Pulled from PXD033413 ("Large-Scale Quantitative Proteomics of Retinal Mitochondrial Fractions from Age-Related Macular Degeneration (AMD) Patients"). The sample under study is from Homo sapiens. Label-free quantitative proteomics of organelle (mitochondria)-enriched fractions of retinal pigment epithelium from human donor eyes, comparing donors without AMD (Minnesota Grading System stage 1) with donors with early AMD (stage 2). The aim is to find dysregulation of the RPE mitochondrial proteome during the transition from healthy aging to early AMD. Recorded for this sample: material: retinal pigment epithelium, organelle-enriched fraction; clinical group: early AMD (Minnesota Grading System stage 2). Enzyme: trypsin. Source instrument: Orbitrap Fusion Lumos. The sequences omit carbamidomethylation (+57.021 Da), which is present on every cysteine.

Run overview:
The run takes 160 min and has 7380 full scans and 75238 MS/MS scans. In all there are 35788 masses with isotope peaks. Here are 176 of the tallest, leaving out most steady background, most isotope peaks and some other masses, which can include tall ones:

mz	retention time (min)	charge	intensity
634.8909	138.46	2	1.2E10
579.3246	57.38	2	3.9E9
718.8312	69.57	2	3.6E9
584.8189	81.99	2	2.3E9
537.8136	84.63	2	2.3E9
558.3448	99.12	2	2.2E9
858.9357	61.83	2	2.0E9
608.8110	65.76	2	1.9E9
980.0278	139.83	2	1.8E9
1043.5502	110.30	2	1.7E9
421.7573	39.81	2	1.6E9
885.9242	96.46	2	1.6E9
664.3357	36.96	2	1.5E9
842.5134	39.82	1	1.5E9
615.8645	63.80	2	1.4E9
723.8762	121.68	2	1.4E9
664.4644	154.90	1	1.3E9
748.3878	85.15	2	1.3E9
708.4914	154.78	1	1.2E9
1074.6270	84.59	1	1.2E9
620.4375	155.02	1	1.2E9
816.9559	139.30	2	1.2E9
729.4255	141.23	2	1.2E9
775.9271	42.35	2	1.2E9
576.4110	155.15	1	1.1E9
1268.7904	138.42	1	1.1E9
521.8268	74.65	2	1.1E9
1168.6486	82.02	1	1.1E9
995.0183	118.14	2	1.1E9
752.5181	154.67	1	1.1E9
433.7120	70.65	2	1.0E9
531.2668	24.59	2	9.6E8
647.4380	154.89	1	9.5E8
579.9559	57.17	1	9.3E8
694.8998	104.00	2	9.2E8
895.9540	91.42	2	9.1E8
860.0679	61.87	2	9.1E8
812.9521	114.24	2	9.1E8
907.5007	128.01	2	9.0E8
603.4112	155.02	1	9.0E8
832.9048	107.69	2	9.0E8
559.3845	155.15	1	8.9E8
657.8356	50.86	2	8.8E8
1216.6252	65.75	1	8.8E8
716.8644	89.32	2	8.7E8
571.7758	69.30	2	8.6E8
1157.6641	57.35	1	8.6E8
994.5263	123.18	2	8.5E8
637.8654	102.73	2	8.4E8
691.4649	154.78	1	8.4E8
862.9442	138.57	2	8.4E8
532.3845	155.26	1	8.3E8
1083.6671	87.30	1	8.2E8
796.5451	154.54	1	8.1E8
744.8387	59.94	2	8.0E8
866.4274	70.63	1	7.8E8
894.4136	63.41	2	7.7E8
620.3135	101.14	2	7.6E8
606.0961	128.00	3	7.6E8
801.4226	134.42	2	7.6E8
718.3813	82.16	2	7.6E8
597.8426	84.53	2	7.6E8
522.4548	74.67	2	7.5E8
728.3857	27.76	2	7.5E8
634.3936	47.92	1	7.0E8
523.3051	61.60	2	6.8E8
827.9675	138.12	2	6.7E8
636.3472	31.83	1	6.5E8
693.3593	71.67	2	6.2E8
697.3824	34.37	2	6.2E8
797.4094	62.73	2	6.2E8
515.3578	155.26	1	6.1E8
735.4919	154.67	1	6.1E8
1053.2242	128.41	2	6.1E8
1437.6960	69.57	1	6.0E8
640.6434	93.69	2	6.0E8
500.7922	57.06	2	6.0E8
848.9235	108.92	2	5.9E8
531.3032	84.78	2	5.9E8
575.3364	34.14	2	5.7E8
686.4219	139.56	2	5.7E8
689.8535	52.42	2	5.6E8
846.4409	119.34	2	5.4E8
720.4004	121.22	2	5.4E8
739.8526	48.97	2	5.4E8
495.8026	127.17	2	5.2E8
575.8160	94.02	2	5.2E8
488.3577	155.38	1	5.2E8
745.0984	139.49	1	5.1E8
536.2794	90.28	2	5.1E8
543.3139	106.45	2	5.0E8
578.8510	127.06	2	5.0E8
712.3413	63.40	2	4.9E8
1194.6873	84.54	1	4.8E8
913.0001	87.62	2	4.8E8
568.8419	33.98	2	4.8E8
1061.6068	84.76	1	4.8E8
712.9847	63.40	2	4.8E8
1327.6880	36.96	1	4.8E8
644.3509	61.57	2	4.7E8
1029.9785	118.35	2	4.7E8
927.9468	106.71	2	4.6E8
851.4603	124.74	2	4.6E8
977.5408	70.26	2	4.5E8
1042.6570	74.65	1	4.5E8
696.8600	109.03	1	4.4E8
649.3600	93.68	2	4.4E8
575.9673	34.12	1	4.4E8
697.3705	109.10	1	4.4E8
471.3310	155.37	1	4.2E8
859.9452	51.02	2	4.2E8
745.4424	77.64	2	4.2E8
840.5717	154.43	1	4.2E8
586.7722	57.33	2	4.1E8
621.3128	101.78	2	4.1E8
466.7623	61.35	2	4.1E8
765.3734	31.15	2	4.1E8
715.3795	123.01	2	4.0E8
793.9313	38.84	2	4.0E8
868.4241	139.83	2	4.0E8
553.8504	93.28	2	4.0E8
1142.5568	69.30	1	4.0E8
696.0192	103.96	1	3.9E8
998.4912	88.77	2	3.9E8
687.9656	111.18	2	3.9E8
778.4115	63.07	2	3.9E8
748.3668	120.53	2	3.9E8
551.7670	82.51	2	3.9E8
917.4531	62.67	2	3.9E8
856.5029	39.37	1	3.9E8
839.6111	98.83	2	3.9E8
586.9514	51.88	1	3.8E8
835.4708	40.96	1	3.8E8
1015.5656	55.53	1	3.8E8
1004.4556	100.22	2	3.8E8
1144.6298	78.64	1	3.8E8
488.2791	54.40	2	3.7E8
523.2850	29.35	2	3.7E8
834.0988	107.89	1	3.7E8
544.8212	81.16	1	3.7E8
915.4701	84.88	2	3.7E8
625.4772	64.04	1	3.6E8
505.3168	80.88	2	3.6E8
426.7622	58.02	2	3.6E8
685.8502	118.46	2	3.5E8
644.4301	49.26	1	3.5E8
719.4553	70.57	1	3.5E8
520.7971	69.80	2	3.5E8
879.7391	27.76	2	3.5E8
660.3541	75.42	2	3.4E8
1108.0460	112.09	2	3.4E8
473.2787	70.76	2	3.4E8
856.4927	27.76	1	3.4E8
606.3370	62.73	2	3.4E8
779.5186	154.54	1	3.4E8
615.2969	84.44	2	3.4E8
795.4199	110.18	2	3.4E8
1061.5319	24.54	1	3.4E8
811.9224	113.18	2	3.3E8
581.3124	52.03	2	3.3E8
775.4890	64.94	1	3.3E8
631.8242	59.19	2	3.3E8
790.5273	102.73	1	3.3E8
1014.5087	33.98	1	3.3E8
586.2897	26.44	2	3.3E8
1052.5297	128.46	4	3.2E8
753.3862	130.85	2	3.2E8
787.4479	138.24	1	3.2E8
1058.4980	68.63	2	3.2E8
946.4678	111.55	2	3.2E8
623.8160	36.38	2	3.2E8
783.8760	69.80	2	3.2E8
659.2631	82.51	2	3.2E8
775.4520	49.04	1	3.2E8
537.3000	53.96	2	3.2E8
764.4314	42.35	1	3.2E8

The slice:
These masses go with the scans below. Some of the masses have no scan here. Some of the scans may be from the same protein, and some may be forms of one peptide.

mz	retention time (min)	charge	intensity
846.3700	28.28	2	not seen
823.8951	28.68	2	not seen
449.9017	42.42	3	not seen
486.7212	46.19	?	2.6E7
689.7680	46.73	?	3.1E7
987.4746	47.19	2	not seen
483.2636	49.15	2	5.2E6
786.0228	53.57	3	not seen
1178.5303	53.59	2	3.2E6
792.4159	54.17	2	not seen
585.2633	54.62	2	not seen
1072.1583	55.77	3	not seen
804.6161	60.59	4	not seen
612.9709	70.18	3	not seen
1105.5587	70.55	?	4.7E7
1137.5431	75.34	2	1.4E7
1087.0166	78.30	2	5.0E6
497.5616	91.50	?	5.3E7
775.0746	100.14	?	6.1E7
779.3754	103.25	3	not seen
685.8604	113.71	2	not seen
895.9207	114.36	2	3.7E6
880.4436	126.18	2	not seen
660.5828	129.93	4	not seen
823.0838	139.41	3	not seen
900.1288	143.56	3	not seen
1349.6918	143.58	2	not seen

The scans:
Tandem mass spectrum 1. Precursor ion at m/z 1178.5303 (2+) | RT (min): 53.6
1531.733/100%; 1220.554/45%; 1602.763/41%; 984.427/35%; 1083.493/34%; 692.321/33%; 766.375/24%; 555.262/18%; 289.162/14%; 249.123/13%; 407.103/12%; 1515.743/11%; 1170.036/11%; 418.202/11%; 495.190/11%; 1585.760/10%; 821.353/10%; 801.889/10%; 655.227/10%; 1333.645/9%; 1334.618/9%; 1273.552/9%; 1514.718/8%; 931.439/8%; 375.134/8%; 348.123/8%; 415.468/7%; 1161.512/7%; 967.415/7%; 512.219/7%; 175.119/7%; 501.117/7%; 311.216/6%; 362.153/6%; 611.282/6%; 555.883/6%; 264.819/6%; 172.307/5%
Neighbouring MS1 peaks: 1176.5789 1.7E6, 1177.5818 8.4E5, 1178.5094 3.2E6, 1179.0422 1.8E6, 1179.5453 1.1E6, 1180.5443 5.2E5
Peak annotations: 175.119 -> y1 +R, 289.162 -> y2 +N, 418.202 -> y3 +E, 555.262 -> y4 +H, 692.321 -> y5 +H, 984.427 -> y7 +YE, 1083.493 -> y8 +V, 1220.554 -> y9 +H, 1333.645 -> y10 +I, 1531.733 -> y12 +PT, 766.375 -> y12++, 1602.763 -> y13 +A, 801.889 -> y13++, 931.439 -> y15++ +CV, 249.123 -> b2 +FT, 495.190 -> b4 +MD, 655.227 -> b5 +C, 1514.718 -> y12-NH3, 1585.760 -> y13-NH3, 362.153 -> b3-H2O, 348.123 -> internal TMD, 375.134 -> internal DCV, 407.103 -> internal MDC
Call: FTMDCVAPTIHVYEHHENR
Certainty: 99%
Source protein: ER membrane protein complex subunit 8 (EMC8, O43402)

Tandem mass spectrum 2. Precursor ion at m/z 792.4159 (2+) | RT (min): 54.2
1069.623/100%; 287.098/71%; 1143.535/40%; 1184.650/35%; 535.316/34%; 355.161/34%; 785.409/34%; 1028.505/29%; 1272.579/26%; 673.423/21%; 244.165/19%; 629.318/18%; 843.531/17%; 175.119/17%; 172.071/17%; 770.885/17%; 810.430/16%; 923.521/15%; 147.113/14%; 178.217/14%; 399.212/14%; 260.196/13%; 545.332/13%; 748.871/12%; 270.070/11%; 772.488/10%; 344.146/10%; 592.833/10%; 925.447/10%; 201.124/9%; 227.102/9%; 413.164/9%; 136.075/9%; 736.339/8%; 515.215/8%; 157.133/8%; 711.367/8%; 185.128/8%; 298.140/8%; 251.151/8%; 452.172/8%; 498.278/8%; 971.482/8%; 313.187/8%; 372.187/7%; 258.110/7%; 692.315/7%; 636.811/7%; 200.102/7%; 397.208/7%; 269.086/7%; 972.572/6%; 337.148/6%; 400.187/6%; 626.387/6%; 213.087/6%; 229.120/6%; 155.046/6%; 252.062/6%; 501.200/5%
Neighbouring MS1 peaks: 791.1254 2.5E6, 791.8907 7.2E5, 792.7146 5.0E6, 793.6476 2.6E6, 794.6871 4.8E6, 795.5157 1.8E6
Peak annotations: 147.113 -> y1 +K, 260.196 -> y2 +L, 545.332 -> y5 +GEV, 673.423 -> y6 +K, 772.488 -> y7 +V, 843.531 -> y8 +A, 972.572 -> y9 +E, 1069.623 -> y10 +P, 535.316 -> y10++, 1184.650 -> y11 +D, 592.833 -> y11++, 172.071 -> b2 +GN, 287.098 -> b3 +D, 400.187 -> b4 +I, 515.215 -> b5 +D, 155.046 -> b2-NH3, 269.086 -> b3-H2O, 270.070 -> b3-NH3, 372.187 -> a4, 201.124 -> internal DI-CO, 213.087 -> internal DP, 227.102 -> internal PE, 229.120 -> internal DI, 298.140 -> internal PEA, 344.146 -> internal DID, 397.208 -> internal PEAV, 413.164 -> internal DPEA
Call: GNDIDPEAVKGEVLK
Certainty: 99%
Source protein: Hepatocyte growth factor receptor (MET, P08581)

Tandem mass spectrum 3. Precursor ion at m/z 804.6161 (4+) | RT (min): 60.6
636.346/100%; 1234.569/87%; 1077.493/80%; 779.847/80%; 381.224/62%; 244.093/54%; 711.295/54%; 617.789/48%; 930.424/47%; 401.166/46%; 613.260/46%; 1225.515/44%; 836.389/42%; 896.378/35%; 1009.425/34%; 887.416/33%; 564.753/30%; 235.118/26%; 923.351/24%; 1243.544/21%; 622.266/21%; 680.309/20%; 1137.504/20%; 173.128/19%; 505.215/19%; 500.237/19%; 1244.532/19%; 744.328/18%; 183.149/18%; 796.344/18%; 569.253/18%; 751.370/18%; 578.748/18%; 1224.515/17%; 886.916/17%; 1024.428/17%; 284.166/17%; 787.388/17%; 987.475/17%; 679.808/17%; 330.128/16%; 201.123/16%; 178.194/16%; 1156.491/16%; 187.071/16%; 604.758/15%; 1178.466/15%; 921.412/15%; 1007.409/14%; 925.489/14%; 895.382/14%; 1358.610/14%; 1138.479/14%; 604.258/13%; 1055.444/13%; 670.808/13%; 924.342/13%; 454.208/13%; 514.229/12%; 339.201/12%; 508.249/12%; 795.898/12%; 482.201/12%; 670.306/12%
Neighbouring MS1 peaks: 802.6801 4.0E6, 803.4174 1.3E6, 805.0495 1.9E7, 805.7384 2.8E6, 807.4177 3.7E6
Peak annotations: 381.224 -> y3 +PHK, 636.346 -> y6 +PSA, 751.370 -> y7 +D, 1077.493 -> y10 +PND, 1358.610 -> y13 +GSH, 679.808 -> y13++, 744.328 -> y14++ +E, 779.847 -> y15++ +A, 836.389 -> y16++ +I, 886.916 -> y17++ +T, 930.424 -> y18++ +S, 895.382 -> b8, 1009.425 -> b9 +N, 505.215 -> b9++, 1156.491 -> b10 +F, 578.748 -> b10++, 622.266 -> b11++ +S, 670.808 -> y13-H2O++, 1138.479 -> b10-H2O, 1225.515 -> b11-H2O, 613.260 -> b11-H2O++, 173.128 -> internal SL-CO, 187.071 -> internal EG, 201.123 -> internal SL, 235.118 -> internal HP, 680.309 -> y13++ isotope, 887.416 -> y17++ isotope
Call: TPSELHN(deam)DNFSLSTIAEGSHPNDDPSAPHK
Certainty: 70%
Could also be: TPSELHNDN(deam)FSLSTIAEGSHPNDDPSAPHK [10%]
Source protein: Isoform 2 of Chondroitin sulfate proteoglycan 5 (CSPG5, O95196-2) (or a close relative), if the peptide is right

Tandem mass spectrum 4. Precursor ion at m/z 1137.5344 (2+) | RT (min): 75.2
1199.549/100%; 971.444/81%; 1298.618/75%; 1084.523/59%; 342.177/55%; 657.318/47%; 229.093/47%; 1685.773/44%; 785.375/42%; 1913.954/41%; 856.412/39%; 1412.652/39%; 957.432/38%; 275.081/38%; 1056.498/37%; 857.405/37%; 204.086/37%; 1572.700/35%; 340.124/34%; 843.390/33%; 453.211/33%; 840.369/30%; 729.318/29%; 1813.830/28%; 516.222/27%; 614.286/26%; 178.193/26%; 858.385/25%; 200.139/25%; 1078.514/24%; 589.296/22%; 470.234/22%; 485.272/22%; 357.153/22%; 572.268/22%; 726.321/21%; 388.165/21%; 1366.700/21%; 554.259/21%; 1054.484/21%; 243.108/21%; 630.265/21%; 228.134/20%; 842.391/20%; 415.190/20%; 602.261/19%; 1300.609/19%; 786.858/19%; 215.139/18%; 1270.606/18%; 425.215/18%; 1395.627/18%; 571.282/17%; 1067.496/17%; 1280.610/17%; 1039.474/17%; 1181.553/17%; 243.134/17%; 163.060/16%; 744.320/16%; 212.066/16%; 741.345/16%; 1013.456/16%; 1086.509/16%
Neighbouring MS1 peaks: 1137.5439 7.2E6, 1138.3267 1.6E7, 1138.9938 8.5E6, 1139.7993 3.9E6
Peak annotations: 589.296 -> y5, 243.134 -> b2 +LE, 485.272 -> b5 +GGK, 657.318 -> b7 +GD, 785.375 -> b8 +Q, 856.412 -> b9 +A, 971.444 -> b10 +D, 1084.523 -> b11 +L, 1199.549 -> b12 +D, 1298.618 -> b13 +V, 1412.652 -> b14 +N, 1572.700 -> b15 +C, 1685.773 -> b16 +L, 843.390 -> b16++, 1813.830 -> b17 +Q, 571.282 -> y5-H2O, 572.268 -> y5-NH3, 1067.496 -> b11-NH3, 1280.610 -> b13-H2O, 1395.627 -> b14-NH3, 215.139 -> a2, 200.139 -> internal NL-CO, 228.134 -> internal NL, 229.093 -> internal NN, 243.108 -> internal QN, 275.081 -> internal NC, 342.177 -> internal NNL, 357.153 -> internal QNN, 388.165 -> internal NCL, 470.234 -> internal LQNN, 516.222 -> internal NCLQ
Call: LEGGKGDQADLDVNCLQNNLT
Certainty: 99%
Source protein: Isoform 2 of Chondroitin sulfate proteoglycan 5 (CSPG5, O95196-2) (or a close relative)

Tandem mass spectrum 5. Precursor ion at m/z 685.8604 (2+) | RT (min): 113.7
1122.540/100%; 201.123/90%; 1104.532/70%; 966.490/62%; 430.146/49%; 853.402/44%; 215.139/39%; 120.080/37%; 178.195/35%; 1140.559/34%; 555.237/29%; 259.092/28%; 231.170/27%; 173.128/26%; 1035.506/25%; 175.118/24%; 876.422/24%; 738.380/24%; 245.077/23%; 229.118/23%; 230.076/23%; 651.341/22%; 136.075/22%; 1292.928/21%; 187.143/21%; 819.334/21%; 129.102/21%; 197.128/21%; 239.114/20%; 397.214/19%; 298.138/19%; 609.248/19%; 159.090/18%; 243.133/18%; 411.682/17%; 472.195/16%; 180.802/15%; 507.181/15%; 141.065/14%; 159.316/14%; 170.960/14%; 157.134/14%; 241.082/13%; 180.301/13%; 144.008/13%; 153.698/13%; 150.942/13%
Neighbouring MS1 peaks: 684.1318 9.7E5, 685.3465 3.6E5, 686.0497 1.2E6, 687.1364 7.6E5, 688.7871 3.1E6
Peak annotations: 231.170 -> y2 +IV, 229.118 -> b2 +DL, 651.341 -> b6, 738.380 -> b7 +S, 853.402 -> b8 +D, 966.490 -> b9 +L, 1140.559 -> b11 +SS, 298.138 -> b3-H2O, 397.214 -> b4-H2O, 1035.506 -> b10-H2O, 1122.540 -> b11-H2O, 201.123 -> a2
Call: DLSVVHSDLSSIV
Certainty: 99%
Source protein: CTD nuclear envelope phosphatase 1 (CTDNEP1, O95476)

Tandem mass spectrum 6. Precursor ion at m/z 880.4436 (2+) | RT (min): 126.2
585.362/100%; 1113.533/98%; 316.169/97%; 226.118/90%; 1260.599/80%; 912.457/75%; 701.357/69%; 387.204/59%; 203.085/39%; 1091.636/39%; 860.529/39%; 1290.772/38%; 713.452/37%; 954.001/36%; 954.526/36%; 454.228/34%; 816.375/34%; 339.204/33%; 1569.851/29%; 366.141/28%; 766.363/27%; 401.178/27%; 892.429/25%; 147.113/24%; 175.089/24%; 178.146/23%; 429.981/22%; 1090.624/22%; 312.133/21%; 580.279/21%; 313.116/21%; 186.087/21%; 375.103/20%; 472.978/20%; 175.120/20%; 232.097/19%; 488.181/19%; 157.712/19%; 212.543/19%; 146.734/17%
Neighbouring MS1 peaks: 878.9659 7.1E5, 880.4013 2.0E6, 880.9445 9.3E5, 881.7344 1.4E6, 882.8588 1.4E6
Peak annotations: 147.113 -> y1 +K, 701.357 -> y6, 912.457 -> y8 +PN, 1113.533 -> y10 +SN, 1260.599 -> y11 +F, 203.085 -> b2 +AM, 316.169 -> b3 +L, 387.204 -> b4 +A, 175.089 -> a2
Call: AMLALFSNPNPAEAWK
Certainty: 99%
Source protein: Zinc finger FYVE domain-containing protein 26 (ZFYVE26, Q68DK2)
Probable co-eluting peptide: GGTNAEMAPQIDYTVMVFKPIVEK, 3+, precursor 880.11. Ions: 401.178 -> b5, 585.362 -> y5, 713.452 -> y6, 860.529 -> y7, 1090.624 -> y9

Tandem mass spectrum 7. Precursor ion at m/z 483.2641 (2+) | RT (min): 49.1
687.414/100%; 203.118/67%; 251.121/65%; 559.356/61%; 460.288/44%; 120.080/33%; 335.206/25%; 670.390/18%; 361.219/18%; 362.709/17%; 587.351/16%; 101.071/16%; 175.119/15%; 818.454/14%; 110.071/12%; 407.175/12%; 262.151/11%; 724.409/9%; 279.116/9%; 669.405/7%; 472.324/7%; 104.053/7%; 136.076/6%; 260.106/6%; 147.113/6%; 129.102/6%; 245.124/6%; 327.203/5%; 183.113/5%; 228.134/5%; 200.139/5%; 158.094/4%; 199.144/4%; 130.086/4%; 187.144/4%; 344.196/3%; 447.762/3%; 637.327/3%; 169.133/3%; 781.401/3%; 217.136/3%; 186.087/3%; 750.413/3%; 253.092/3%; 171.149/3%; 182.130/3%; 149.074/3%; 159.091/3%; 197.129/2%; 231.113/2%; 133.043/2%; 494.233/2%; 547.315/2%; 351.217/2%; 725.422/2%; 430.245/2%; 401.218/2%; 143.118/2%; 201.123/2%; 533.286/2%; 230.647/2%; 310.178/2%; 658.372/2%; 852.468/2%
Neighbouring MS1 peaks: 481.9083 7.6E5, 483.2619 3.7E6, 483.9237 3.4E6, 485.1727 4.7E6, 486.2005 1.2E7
Peak annotations: 175.119 -> y1 +R, 262.151 -> y2 +S, 361.219 -> y3 +V, 460.288 -> y4 +V, 230.647 -> y4++, 559.356 -> y5 +V, 687.414 -> y6 +Q, 818.454 -> y7 +M, 279.116 -> b2 +FM, 407.175 -> b3 +Q, 158.094 -> y1-NH3, 245.124 -> y2-NH3, 344.196 -> y3-NH3, 669.405 -> y6-H2O, 670.390 -> y6-NH3, 335.206 -> y6-H2O++, 401.218 -> y7-NH3++, 251.121 -> a2, 171.149 -> internal VV-CO, 199.144 -> internal VV, 200.139 -> internal QV-CO, 228.134 -> internal QV, 260.106 -> internal MQ, 327.203 -> internal QVV, 101.071 -> immonium Q, 104.053 -> immonium M, 120.080 -> immonium F
Call: FMQVVVSR
Certainty: 99%
Source protein: Hepatocyte growth factor receptor (MET, P08581)

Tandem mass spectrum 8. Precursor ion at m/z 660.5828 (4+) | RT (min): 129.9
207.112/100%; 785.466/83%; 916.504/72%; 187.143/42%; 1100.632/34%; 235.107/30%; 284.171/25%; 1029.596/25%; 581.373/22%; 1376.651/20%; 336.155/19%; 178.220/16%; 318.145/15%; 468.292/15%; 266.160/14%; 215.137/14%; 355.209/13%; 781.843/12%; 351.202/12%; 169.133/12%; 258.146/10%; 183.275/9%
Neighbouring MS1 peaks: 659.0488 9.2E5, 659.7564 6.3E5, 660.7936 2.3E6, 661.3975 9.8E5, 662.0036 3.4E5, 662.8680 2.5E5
Peak annotations: 284.171 -> y2 +HK, 355.209 -> y3 +A, 468.292 -> y4 +L, 581.373 -> y5 +I, 785.466 -> y7 +GF, 916.504 -> y8 +M, 1029.596 -> y9 +I, 1100.632 -> y10 +A, 235.107 -> b2 +AY, 336.155 -> b3 +T, 266.160 -> y2-H2O, 318.145 -> b3-H2O, 207.112 -> a2, 187.143 -> internal TL-CO, 215.137 -> internal TL
Call: AYTLDDTKPEGNYAAIMGFILAHK
Certainty: 90%
Source protein: Amine oxidase [flavin-containing] B (MAOB, P27338)

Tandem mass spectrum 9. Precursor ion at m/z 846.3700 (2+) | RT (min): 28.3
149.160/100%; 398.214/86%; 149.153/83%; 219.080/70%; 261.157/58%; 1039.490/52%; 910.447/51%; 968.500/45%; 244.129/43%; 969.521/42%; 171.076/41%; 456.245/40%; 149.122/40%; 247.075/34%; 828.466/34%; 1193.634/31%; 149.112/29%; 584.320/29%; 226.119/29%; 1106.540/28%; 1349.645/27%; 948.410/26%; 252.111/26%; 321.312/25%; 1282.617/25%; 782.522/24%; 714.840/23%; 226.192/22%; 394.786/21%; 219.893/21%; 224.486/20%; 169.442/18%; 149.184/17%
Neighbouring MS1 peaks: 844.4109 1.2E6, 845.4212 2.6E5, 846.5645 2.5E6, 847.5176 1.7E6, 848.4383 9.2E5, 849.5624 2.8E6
Peak annotations: 261.157 -> y2 +NK, 398.214 -> y3 +H, 584.320 -> y5 +SV, 910.447 -> y7 +YY, 1039.490 -> y8 +E, 1282.617 -> y10 +DK, 247.075 -> b2 +DM, 244.129 -> y2-NH3, 219.080 -> a2
Call: DMYDKEYYSVHNK
Certainty: 99%
Source protein: Hepatocyte growth factor receptor (MET, P08581)

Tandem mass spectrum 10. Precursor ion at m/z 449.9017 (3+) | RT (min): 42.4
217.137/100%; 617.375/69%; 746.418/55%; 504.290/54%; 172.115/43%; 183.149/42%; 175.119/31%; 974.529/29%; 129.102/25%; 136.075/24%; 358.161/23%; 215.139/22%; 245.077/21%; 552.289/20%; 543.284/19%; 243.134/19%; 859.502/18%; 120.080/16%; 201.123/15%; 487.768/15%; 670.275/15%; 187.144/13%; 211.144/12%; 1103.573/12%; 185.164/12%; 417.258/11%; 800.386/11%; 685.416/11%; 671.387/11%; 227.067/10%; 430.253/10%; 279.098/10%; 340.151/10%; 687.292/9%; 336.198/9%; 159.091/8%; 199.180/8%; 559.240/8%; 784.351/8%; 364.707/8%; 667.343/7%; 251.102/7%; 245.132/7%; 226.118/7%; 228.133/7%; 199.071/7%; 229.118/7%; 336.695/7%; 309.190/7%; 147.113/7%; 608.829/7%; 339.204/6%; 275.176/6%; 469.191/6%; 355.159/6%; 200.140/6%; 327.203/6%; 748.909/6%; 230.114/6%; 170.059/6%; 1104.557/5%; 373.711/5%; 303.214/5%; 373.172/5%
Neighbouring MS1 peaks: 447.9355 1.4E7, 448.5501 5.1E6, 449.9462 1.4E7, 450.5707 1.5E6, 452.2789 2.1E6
Peak annotations: 175.119 -> y1 +R, 303.214 -> y2 +K, 417.258 -> y3 +N, 504.290 -> y4 +S, 617.375 -> y5 +L, 309.190 -> y5++, 746.418 -> y6 +E, 373.711 -> y6++, 859.502 -> y7 +L, 430.253 -> y7++, 974.529 -> y8 +D, 487.768 -> y8++, 1103.573 -> y9 +E, 552.289 -> y9++, 608.829 -> y10++ +I, 245.132 -> b2 +MI, 364.707 -> y6-H2O++, 543.284 -> y9-H2O++, 217.137 -> a2, 201.123 -> internal LS, 215.139 -> internal IE-CO, 227.067 -> internal ED-H2O, 229.118 -> internal DL, 243.134 -> internal IE, 245.077 -> internal ED, 340.151 -> internal IED-H2O, 358.161 -> internal IED
Call: MIEDLELSNKR
Certainty: 99%
Source protein: ATP-binding cassette sub-family A member 2 (ABCA2, Q9BZC7)

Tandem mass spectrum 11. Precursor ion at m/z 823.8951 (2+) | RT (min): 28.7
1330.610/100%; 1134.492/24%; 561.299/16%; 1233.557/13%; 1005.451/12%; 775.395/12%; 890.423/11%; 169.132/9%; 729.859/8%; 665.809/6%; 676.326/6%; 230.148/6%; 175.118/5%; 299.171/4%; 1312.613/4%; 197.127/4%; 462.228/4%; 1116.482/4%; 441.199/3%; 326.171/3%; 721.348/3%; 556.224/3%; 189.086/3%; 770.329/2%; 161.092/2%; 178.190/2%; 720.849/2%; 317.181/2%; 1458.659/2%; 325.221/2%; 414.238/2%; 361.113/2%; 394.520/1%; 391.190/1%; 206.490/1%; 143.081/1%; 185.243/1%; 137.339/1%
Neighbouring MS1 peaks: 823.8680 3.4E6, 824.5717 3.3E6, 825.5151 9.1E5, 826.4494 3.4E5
Peak annotations: 175.118 -> y1 +R, 391.190 -> y3 +SE, 462.228 -> y4 +A, 561.299 -> y5 +V, 676.326 -> y6 +D, 775.395 -> y7 +V, 890.423 -> y8 +D, 1005.451 -> y9 +D, 1134.492 -> y10 +E, 1233.557 -> y11 +V, 1330.610 -> y12 +P, 665.809 -> y12++, 729.859 -> y13++ +K, 189.086 -> b2 +ST, 317.181 -> b3 +K, 414.238 -> b4 +P, 1116.482 -> y10-H2O, 1312.613 -> y12-H2O, 720.849 -> y13-H2O++, 721.348 -> y13-NH3++, 299.171 -> b3-H2O, 161.092 -> a2, 169.132 -> internal PV-CO, 197.127 -> internal PV, 230.148 -> internal TK, 325.221 -> internal KPV, 326.171 -> internal PVE, 441.199 -> internal PVED, 556.224 -> internal PVEDD
Call: STKPVEDDVDVASER
Certainty: 99%
Source protein: ATP-binding cassette sub-family A member 2 (ABCA2, Q9BZC7)

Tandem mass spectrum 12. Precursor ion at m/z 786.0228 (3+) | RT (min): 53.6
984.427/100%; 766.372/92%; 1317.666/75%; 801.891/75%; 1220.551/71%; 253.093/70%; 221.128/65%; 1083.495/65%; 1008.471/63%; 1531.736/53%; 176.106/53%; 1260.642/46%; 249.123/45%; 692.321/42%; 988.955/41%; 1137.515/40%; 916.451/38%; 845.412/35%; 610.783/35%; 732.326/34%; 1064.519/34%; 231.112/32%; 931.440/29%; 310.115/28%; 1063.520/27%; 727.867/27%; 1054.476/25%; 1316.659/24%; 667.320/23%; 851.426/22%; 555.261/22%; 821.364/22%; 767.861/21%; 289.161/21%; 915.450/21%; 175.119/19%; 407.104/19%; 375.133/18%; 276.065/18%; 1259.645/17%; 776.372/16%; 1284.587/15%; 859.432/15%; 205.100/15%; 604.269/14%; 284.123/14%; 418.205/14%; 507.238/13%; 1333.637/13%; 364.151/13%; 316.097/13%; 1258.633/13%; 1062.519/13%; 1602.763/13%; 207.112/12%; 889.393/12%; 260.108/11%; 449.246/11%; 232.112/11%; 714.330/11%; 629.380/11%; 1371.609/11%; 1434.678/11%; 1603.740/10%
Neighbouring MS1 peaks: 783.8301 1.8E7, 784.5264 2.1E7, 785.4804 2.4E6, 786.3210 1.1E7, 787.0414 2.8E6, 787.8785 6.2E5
Same neutral mass as scan 1, at another charge and at about the same time. Shared peaks include that scan's y8, y9, y10, y12, y12++, y13, y13++ and y15++.
Peak annotations: 175.119 -> y1 +R, 289.161 -> y2 +N, 418.205 -> y3 +E, 555.261 -> y4 +H, 692.321 -> y5 +H, 821.364 -> y6 +E, 984.427 -> y7 +Y, 1083.495 -> y8 +V, 1220.551 -> y9 +H, 610.783 -> y9++, 1333.637 -> y10 +I, 667.320 -> y10++, 1434.678 -> y11 +T, 1531.736 -> y12 +P, 766.372 -> y12++, 1602.763 -> y13 +A, 801.891 -> y13++, 851.426 -> y14++ +V, 931.440 -> y15++ +C, 988.955 -> y16++ +D, 1054.476 -> y17++ +M, 249.123 -> b2 +FT, 231.112 -> b2-H2O, 221.128 -> a2, 232.112 -> internal CV-CO, 260.108 -> internal CV, 276.065 -> internal DC, 375.133 -> internal DCV, 407.104 -> internal MDC, 449.246 -> internal PTIH
Call: FTMDCVAPTIHVYEHHENR
Certainty: 99%
Source protein: ER membrane protein complex subunit 8 (EMC8, O43402)
Probable co-eluting peptide: EASFEYLQNEGER, 2+, precursor 786.35. Ions: 604.269 -> y5, 732.326 -> y6, 845.412 -> y7, 1008.471 -> y8, 1137.515 -> y9, 1284.587 -> y10, 1371.609 -> y11

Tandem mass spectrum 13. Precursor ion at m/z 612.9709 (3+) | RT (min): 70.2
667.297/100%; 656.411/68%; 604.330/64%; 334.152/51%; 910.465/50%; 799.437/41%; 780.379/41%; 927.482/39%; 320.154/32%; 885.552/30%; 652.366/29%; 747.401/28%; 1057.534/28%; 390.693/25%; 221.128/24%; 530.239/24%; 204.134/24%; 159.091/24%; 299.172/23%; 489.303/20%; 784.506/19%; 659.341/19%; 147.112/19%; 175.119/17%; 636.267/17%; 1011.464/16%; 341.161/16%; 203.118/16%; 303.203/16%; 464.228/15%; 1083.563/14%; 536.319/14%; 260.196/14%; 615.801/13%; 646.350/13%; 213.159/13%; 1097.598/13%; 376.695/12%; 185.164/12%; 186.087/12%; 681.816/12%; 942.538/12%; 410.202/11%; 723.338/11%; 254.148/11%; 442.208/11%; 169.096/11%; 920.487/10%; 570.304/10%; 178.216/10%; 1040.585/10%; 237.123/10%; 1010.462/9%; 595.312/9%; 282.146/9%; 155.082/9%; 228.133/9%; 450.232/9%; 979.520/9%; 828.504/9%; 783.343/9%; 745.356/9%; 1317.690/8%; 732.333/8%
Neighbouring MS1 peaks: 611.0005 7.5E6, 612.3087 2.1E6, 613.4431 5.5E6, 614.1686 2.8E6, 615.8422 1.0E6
Peak annotations: 147.112 -> y1 +K, 204.134 -> y2 +G, 303.203 -> y3 +V, 646.350 -> y7, 747.401 -> y8 +T, 910.465 -> y9 +Y, 1057.534 -> y10 +F, 530.239 -> b4, 667.297 -> b5 +H, 334.152 -> b5++, 780.379 -> b6 +I, 390.693 -> b6++, 464.228 -> b7++ +F, 681.816 -> b11++, 732.333 -> b12++ +T, 723.338 -> b12-H2O++, 228.133 -> internal AVG
Call: (pyro)-QRFDHIFYTGNTAVGK
Certainty: 99%
Source protein: Aldehyde dehydrogenase family 3 member A2 (ALDH3A2, P51648)

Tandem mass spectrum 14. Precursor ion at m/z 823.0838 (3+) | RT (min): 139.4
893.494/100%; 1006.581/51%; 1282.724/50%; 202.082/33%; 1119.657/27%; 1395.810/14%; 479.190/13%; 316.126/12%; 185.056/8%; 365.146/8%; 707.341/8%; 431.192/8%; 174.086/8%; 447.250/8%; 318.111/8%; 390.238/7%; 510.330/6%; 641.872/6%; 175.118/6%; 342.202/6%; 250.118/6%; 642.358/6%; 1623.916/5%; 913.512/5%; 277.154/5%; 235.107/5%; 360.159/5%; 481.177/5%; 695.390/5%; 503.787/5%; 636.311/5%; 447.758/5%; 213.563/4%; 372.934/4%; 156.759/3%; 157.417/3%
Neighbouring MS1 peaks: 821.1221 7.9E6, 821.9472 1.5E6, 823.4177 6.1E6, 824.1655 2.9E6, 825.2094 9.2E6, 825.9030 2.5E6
Peak annotations: 175.118 -> y1 +R, 695.390 -> y6, 893.494 -> y8 +PT, 447.250 -> y8++, 1006.581 -> y9 +L, 503.787 -> y9++, 1119.657 -> y10 +I, 1282.724 -> y11 +Y, 641.872 -> y11++, 1395.810 -> y12 +L, 1623.916 -> y14 +DL, 913.512 -> y16++ +AM, 202.082 -> b2 +NS, 316.126 -> b3 +N, 479.190 -> b4 +Y, 185.056 -> b2-NH3, 174.086 -> a2, 235.107 -> internal YA, 277.154 -> internal LY, 318.111 -> internal AMD, 342.202 -> internal DLL, 360.159 -> internal MDL, 365.146 -> internal SNY, 390.238 -> internal LLY, 431.192 -> internal AMDL, 481.177 -> internal YAMD
Call: NSNYYAMDLLYILPTHIQAAR
Certainty: 99%
Source protein: Carnitine O-palmitoyltransferase 1, liver isoform (CPT1A, P50416)

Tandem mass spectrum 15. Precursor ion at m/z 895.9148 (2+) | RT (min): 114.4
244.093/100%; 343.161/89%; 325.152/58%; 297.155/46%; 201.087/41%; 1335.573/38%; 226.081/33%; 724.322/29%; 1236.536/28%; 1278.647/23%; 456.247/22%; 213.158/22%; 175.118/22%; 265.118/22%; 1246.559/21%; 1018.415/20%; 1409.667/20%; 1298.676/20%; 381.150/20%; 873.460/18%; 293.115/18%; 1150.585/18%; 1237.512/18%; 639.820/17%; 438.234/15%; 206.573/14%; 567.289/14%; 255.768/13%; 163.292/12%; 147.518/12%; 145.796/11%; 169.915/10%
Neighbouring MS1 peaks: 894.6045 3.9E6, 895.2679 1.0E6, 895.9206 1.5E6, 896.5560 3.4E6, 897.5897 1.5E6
Peak annotations: 1236.536 -> y10, 1335.573 -> y11 +V, 244.093 -> b2 +EN, 343.161 -> b3 +V, 456.247 -> b4 +L, 1278.647 -> b11, 639.820 -> b11++, 1409.667 -> b12 +M, 201.087 -> y2-H2O, 226.081 -> b2-H2O, 325.152 -> b3-H2O, 438.234 -> b4-H2O, 213.158 -> internal VL, 265.118 -> internal YE-CO, 293.115 -> internal YE, 381.150 -> internal NHE
Call: ENVLVETLNHEMYEA
Certainty: 90%
Source protein: Amine oxidase [flavin-containing] B (MAOB, P27338)

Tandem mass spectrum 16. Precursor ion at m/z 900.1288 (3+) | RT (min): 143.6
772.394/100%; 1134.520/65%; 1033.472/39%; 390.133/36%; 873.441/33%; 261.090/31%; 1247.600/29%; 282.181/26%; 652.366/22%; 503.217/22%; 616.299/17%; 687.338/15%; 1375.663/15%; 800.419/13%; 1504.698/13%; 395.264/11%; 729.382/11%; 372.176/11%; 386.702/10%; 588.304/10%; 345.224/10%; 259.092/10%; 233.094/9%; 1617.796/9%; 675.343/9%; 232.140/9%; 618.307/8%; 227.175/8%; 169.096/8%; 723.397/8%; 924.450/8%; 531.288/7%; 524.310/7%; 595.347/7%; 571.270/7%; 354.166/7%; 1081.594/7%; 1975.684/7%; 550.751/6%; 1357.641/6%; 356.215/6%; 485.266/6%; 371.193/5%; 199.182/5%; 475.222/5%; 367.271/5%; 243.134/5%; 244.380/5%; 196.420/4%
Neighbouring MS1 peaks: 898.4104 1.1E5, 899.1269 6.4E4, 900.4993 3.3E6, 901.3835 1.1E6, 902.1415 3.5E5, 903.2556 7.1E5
Peak annotations: 232.140 -> y2 +GR, 345.224 -> y3 +L, 531.288 -> y5 +GE, 675.343 -> y7 +GS, 772.394 -> y8 +P, 386.702 -> y8++, 873.441 -> y9 +T, 1033.472 -> y10 +C, 1134.520 -> y11 +T, 1247.600 -> y12 +L, 1375.663 -> y13 +Q, 1504.698 -> y14 +E, 1617.796 -> y15 +L, 261.090 -> b2 +ME, 390.133 -> b3 +E, 503.217 -> b4 +L, 616.299 -> b5 +L, 729.382 -> b6 +L, 800.419 -> b7 +A, 1081.594 -> b10 +PAL, 1357.641 -> y13-H2O, 233.094 -> a2, 475.222 -> a4, 588.304 -> a5, 169.096 -> internal AP, 199.182 -> internal LL-CO, 227.175 -> internal LL, 243.134 -> internal EL, 259.092 -> internal EE, 282.181 -> internal LAP, 354.166 -> internal EEL-H2O, 356.215 -> internal ELL, 371.193 -> internal LEQ, 372.176 -> internal EEL, 395.264 -> internal LLAP, 524.310 -> internal PALLE, 652.366 -> internal PALLEQ
Call: MEELLLAPALLEQLTCTPGSGELGR
Certainty: 99%
Source protein: ATP-binding cassette sub-family A member 2 (ABCA2, Q9BZC7)

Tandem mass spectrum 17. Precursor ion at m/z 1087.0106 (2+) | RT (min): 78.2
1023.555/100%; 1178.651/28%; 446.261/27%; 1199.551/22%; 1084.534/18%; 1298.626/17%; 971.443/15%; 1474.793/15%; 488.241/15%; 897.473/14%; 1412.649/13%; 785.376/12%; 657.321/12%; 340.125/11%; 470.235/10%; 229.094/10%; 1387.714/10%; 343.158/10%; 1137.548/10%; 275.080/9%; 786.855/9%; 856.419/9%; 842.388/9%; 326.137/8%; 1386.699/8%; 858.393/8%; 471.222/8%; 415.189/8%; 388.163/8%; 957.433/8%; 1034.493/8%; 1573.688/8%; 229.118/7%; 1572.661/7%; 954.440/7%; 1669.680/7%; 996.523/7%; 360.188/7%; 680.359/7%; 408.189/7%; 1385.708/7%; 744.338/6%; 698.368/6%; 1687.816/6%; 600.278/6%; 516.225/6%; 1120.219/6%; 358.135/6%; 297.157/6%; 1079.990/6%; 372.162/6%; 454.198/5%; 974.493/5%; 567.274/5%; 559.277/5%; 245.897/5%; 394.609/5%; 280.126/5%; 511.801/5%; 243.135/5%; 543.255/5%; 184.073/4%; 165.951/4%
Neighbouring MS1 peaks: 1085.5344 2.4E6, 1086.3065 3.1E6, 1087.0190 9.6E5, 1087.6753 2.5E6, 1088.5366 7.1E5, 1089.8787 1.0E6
Against scan 4, this peptide measures about 101.05 Da lighter. The peaks in common include that scan's b7, b8, b9, b10, b11, b12, b13 and b14. Moved by the same mass: scan 4's y5 to 488.241 (y4 here).
Peak annotations: 360.188 -> y3 +NNL, 488.241 -> y4 +Q, 243.135 -> b2 +LE, 657.321 -> b7, 785.376 -> b8 +Q, 856.419 -> b9 +A, 971.443 -> b10 +D, 1084.534 -> b11 +L, 1199.551 -> b12 +D, 600.278 -> b12++, 1298.626 -> b13 +V, 1412.649 -> b14 +N, 786.855 -> b15++ +C, 229.118 -> y2-NH3, 343.158 -> y3-NH3, 470.235 -> y4-H2O, 471.222 -> y4-NH3, 744.338 -> y6-NH3, 858.393 -> y7-NH3, 957.433 -> y8-NH3, 388.163 -> internal NCL, 516.225 -> internal NCLQ
Call: LEGGKGDQADLDVNCLQNNL
Certainty: 99%
Source protein: Isoform 2 of Chondroitin sulfate proteoglycan 5 (CSPG5, O95196-2) (or a close relative)

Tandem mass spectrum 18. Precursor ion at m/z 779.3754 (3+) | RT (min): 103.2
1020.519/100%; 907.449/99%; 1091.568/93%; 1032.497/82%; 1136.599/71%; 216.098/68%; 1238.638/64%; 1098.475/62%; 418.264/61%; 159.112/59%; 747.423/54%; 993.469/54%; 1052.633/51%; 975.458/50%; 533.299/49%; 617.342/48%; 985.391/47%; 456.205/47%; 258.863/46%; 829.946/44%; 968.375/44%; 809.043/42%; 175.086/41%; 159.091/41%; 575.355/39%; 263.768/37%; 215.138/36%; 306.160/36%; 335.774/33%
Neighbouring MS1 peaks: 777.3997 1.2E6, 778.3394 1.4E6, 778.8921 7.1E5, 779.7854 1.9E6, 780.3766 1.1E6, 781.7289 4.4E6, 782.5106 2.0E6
Peak annotations: 418.264 -> y4, 747.423 -> y7 +TLD, 907.449 -> y8 +C, 1091.568 -> y10 +AL, 1238.638 -> y11 +F, 985.391 -> b11, 1098.475 -> b12 +L, 215.138 -> internal TL
Call: QGHGTESSGSGLFALCTLDGTLK
Certainty: 90%
Source protein: KICSTOR complex protein ITFG2 (ITFG2, Q969R8)

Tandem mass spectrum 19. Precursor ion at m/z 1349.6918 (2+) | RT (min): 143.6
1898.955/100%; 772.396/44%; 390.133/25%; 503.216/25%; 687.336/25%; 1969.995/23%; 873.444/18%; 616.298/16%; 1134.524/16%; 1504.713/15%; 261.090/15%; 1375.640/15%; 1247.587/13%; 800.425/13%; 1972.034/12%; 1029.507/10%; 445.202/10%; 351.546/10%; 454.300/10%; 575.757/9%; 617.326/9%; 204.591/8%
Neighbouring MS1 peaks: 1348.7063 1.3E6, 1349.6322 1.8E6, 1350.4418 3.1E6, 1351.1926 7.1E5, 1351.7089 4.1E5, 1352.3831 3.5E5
Same neutral mass as scan 16, in a different charge state and at about the same time. Shared peaks include that scan's b5, b7, y8, y9, y11, y12, y13 and y14.
Peak annotations: 772.396 -> y8, 873.444 -> y9 +T, 1134.524 -> y11 +TC, 1247.587 -> y12 +L, 1375.640 -> y13 +Q, 1504.713 -> y14 +E, 1898.955 -> y18, 1969.995 -> y19 +A, 261.090 -> b2 +ME, 390.133 -> b3 +E, 503.216 -> b4 +L, 616.298 -> b5 +L, 800.425 -> b7 +LA
Call: MEELLLAPALLEQLTCTPGSGELGR
Certainty: 99%
Source protein: ATP-binding cassette sub-family A member 2 (ABCA2, Q9BZC7)

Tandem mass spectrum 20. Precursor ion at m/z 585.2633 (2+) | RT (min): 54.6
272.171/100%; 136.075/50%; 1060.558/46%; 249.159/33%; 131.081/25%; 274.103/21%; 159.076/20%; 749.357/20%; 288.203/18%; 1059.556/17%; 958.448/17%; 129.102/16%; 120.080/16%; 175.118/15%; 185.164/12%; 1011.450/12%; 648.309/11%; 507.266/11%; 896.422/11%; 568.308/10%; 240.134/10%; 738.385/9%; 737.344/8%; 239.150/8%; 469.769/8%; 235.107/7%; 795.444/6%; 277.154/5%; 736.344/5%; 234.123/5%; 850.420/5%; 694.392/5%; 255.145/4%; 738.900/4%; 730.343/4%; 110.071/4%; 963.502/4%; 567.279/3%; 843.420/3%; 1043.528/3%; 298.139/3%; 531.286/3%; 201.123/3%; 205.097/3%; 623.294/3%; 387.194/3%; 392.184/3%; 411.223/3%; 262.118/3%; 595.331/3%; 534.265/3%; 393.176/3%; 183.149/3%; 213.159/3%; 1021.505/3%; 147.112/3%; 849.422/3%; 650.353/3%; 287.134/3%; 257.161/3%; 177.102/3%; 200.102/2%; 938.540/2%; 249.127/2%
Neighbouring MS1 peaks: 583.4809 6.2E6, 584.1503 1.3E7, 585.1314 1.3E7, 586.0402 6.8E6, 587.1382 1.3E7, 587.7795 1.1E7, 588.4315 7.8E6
Peak annotations: 175.118 -> y1 +R, 272.171 -> y2 +P, 387.194 -> y3 +D, 534.265 -> y4 +F, 648.309 -> y5 +N, 749.357 -> y6 +T, 896.422 -> y7 +F, 1011.450 -> y8 +D, 159.076 -> b2 +SA, 274.103 -> b3 +D, 255.145 -> y2-NH3, 131.081 -> a2, 120.080 -> immonium F
Call: SADFTNFDPR
Certainty: 99%
Source protein: Carbonic anhydrase 2 (CA2, P00918)

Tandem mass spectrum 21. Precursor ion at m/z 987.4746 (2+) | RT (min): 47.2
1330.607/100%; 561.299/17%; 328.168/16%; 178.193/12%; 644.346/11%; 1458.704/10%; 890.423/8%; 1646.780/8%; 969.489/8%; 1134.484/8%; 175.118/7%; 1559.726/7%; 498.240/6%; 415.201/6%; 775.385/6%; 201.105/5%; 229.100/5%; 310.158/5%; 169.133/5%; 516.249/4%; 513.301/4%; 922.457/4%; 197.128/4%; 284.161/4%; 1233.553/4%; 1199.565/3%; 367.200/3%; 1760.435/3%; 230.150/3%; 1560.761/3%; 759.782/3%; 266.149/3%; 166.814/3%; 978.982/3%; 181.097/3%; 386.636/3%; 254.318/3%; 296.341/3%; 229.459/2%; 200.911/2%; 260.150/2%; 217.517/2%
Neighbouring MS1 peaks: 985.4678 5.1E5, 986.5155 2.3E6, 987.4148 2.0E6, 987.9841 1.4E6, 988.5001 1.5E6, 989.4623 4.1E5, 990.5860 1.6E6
Compared with scan 11, this peptide measures about 327.16 Da heavier. Recurring here: that scan's y1, y5, y7, y8, y10, y11 and y12. Shifted by that mass: scan 11's b2 to 516.249 (b5 here), b3 to 644.346 (b6 here).
Peak annotations: 175.118 -> y1 +R, 561.299 -> y5, 775.385 -> y7 +VD, 890.423 -> y8 +D, 1134.484 -> y10 +ED, 1233.553 -> y11 +V, 1330.607 -> y12 +P, 1458.704 -> y13 +K, 1646.780 -> y15 +ST, 229.100 -> b2 +MP, 328.168 -> b3 +V, 415.201 -> b4 +S, 516.249 -> b5 +T, 644.346 -> b6 +K, 1199.565 -> b11, 310.158 -> b3-H2O, 498.240 -> b5-H2O, 201.105 -> a2, 169.133 -> internal PV-CO, 197.128 -> internal PV, 230.150 -> internal TK, 266.149 -> internal PVS-H2O, 284.161 -> internal PVS, 513.301 -> internal PVSTK
Call: MPVSTKPVEDDVDVASER
Certainty: 99%
Source protein: ATP-binding cassette sub-family A member 2 (ABCA2, Q9BZC7)

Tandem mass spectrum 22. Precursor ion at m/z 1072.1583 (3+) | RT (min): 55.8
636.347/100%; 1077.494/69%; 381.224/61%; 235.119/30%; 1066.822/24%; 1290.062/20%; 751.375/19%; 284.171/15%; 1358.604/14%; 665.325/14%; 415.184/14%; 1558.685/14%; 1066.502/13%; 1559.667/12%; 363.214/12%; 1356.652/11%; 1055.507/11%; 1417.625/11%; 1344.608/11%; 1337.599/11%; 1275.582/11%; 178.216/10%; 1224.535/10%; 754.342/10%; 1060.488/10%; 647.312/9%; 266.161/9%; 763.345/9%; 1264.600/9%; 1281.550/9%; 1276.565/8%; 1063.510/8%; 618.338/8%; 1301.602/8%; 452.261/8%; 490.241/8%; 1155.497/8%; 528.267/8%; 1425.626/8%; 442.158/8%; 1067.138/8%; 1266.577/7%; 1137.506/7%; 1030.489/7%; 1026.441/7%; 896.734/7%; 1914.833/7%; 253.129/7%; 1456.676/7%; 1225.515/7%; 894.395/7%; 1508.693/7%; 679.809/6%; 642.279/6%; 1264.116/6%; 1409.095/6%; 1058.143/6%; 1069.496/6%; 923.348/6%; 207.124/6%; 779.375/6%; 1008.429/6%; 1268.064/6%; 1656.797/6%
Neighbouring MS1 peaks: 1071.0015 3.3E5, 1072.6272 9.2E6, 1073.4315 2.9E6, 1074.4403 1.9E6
Peak annotations: 284.171 -> y2 +HK, 381.224 -> y3 +P, 452.261 -> y4 +A, 636.347 -> y6 +PS, 751.375 -> y7 +D, 1077.494 -> y10 +PND, 1301.602 -> y12 +SH, 1358.604 -> y13 +G, 679.809 -> y13++, 1558.685 -> y15 +AE, 1030.489 -> y20++, 1275.582 -> y24++, 1508.693 -> y28++, 415.184 -> b4, 528.267 -> b5 +L, 665.325 -> b6 +H, 779.375 -> b7 +N, 894.395 -> b8 +D, 1008.429 -> b9 +N, 1155.497 -> b10 +F, 1656.797 -> b15, 1069.496 -> b20++, 1290.062 -> b24++, 1417.625 -> b27++ +PSA, 266.161 -> y2-H2O, 363.214 -> y3-H2O, 618.338 -> y6-H2O, 1060.488 -> y10-NH3, 1266.577 -> y24-H2O++, 1456.676 -> y27-NH3++, 647.312 -> b6-H2O, 1137.506 -> b10-H2O, 1224.535 -> b11-H2O, 1225.515 -> b11-NH3, 1337.599 -> b12-H2O, 1425.626 -> b13-NH3, 763.345 -> b14-H2O++, 1281.550 -> b24-NH3++, 1409.095 -> b27-NH3++, 1066.502 -> precursor-NH3+++, 207.124 -> internal HP-CO, 235.119 -> internal HP, 442.158 -> internal PNDD, 490.241 -> internal PSAPH
Call: TPSELHNDNFSLSTIAEGSHPNDDPSAPHK
Certainty: 99%
Source protein: Isoform 2 of Chondroitin sulfate proteoglycan 5 (CSPG5, O95196-2) (or a close relative)

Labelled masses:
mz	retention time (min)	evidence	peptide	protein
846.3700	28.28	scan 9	DMYDKEYYSVHNK	MET
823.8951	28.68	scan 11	STKPVEDDVDVASER	ABCA2
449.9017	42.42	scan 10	MIEDLELSNKR	ABCA2
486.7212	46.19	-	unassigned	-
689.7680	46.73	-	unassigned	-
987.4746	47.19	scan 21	MPVSTKPVEDDVDVASER	ABCA2
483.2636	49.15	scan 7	FMQVVVSR	MET
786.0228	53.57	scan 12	FTMDCVAPTIHVYEHHENR	EMC8
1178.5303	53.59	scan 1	FTMDCVAPTIHVYEHHENR	EMC8
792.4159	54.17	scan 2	GNDIDPEAVKGEVLK	MET
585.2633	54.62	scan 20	SADFTNFDPR	CA2
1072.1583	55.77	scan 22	TPSELHNDNFSLSTIAEGSHPNDDPSAPHK	CSPG5 (or a close relative)
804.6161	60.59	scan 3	TPSELHN(deam)DNFSLSTIAEGSHPNDDPSAPHK (uncertain)	CSPG5 (or a close relative), if the peptide is right
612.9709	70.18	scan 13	(pyro)-QRFDHIFYTGNTAVGK	ALDH3A2
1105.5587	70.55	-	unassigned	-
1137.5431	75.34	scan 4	LEGGKGDQADLDVNCLQNNLT	CSPG5 (or a close relative)
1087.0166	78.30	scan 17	LEGGKGDQADLDVNCLQNNL	CSPG5 (or a close relative)
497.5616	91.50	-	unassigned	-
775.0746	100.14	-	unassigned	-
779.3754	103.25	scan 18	QGHGTESSGSGLFALCTLDGTLK	ITFG2
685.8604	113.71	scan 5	DLSVVHSDLSSIV	CTDNEP1
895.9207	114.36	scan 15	ENVLVETLNHEMYEA	MAOB
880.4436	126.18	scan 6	AMLALFSNPNPAEAWK	ZFYVE26
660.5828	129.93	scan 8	AYTLDDTKPEGNYAAIMGFILAHK	MAOB
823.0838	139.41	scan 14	NSNYYAMDLLYILPTHIQAAR	CPT1A
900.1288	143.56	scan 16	MEELLLAPALLEQLTCTPGSGELGR	ABCA2
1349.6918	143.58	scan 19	MEELLLAPALLEQLTCTPGSGELGR	ABCA2

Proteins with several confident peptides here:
- Scans 2, 7 and 9: 3 peptides of Hepatocyte growth factor receptor (MET, P08581). These scans cover residues 462-469, 862-876 and 1228-1240 of its 1390 residues.
- Scans 4, 17 and 22: 3 peptides of Isoform 2 of Chondroitin sulfate proteoglycan 5 (CSPG5, O95196-2). These scans cover residues 465-494 and 519-539 of its 539 residues. Each could also come from a close relative. Scan 3 may belong here too.
- Scans 8 and 15: 2 peptides of Amine oxidase [flavin-containing] B (MAOB, P27338). These scans cover residues 243-257 and 325-348 of its 520 residues.
- Scans 10, 11, 16, 19 and 21: 4 peptides of ATP-binding cassette sub-family A member 2 (ABCA2, Q9BZC7). These scans cover residues 224-248, 1106-1116 and 2020-2037 of its 2435 residues.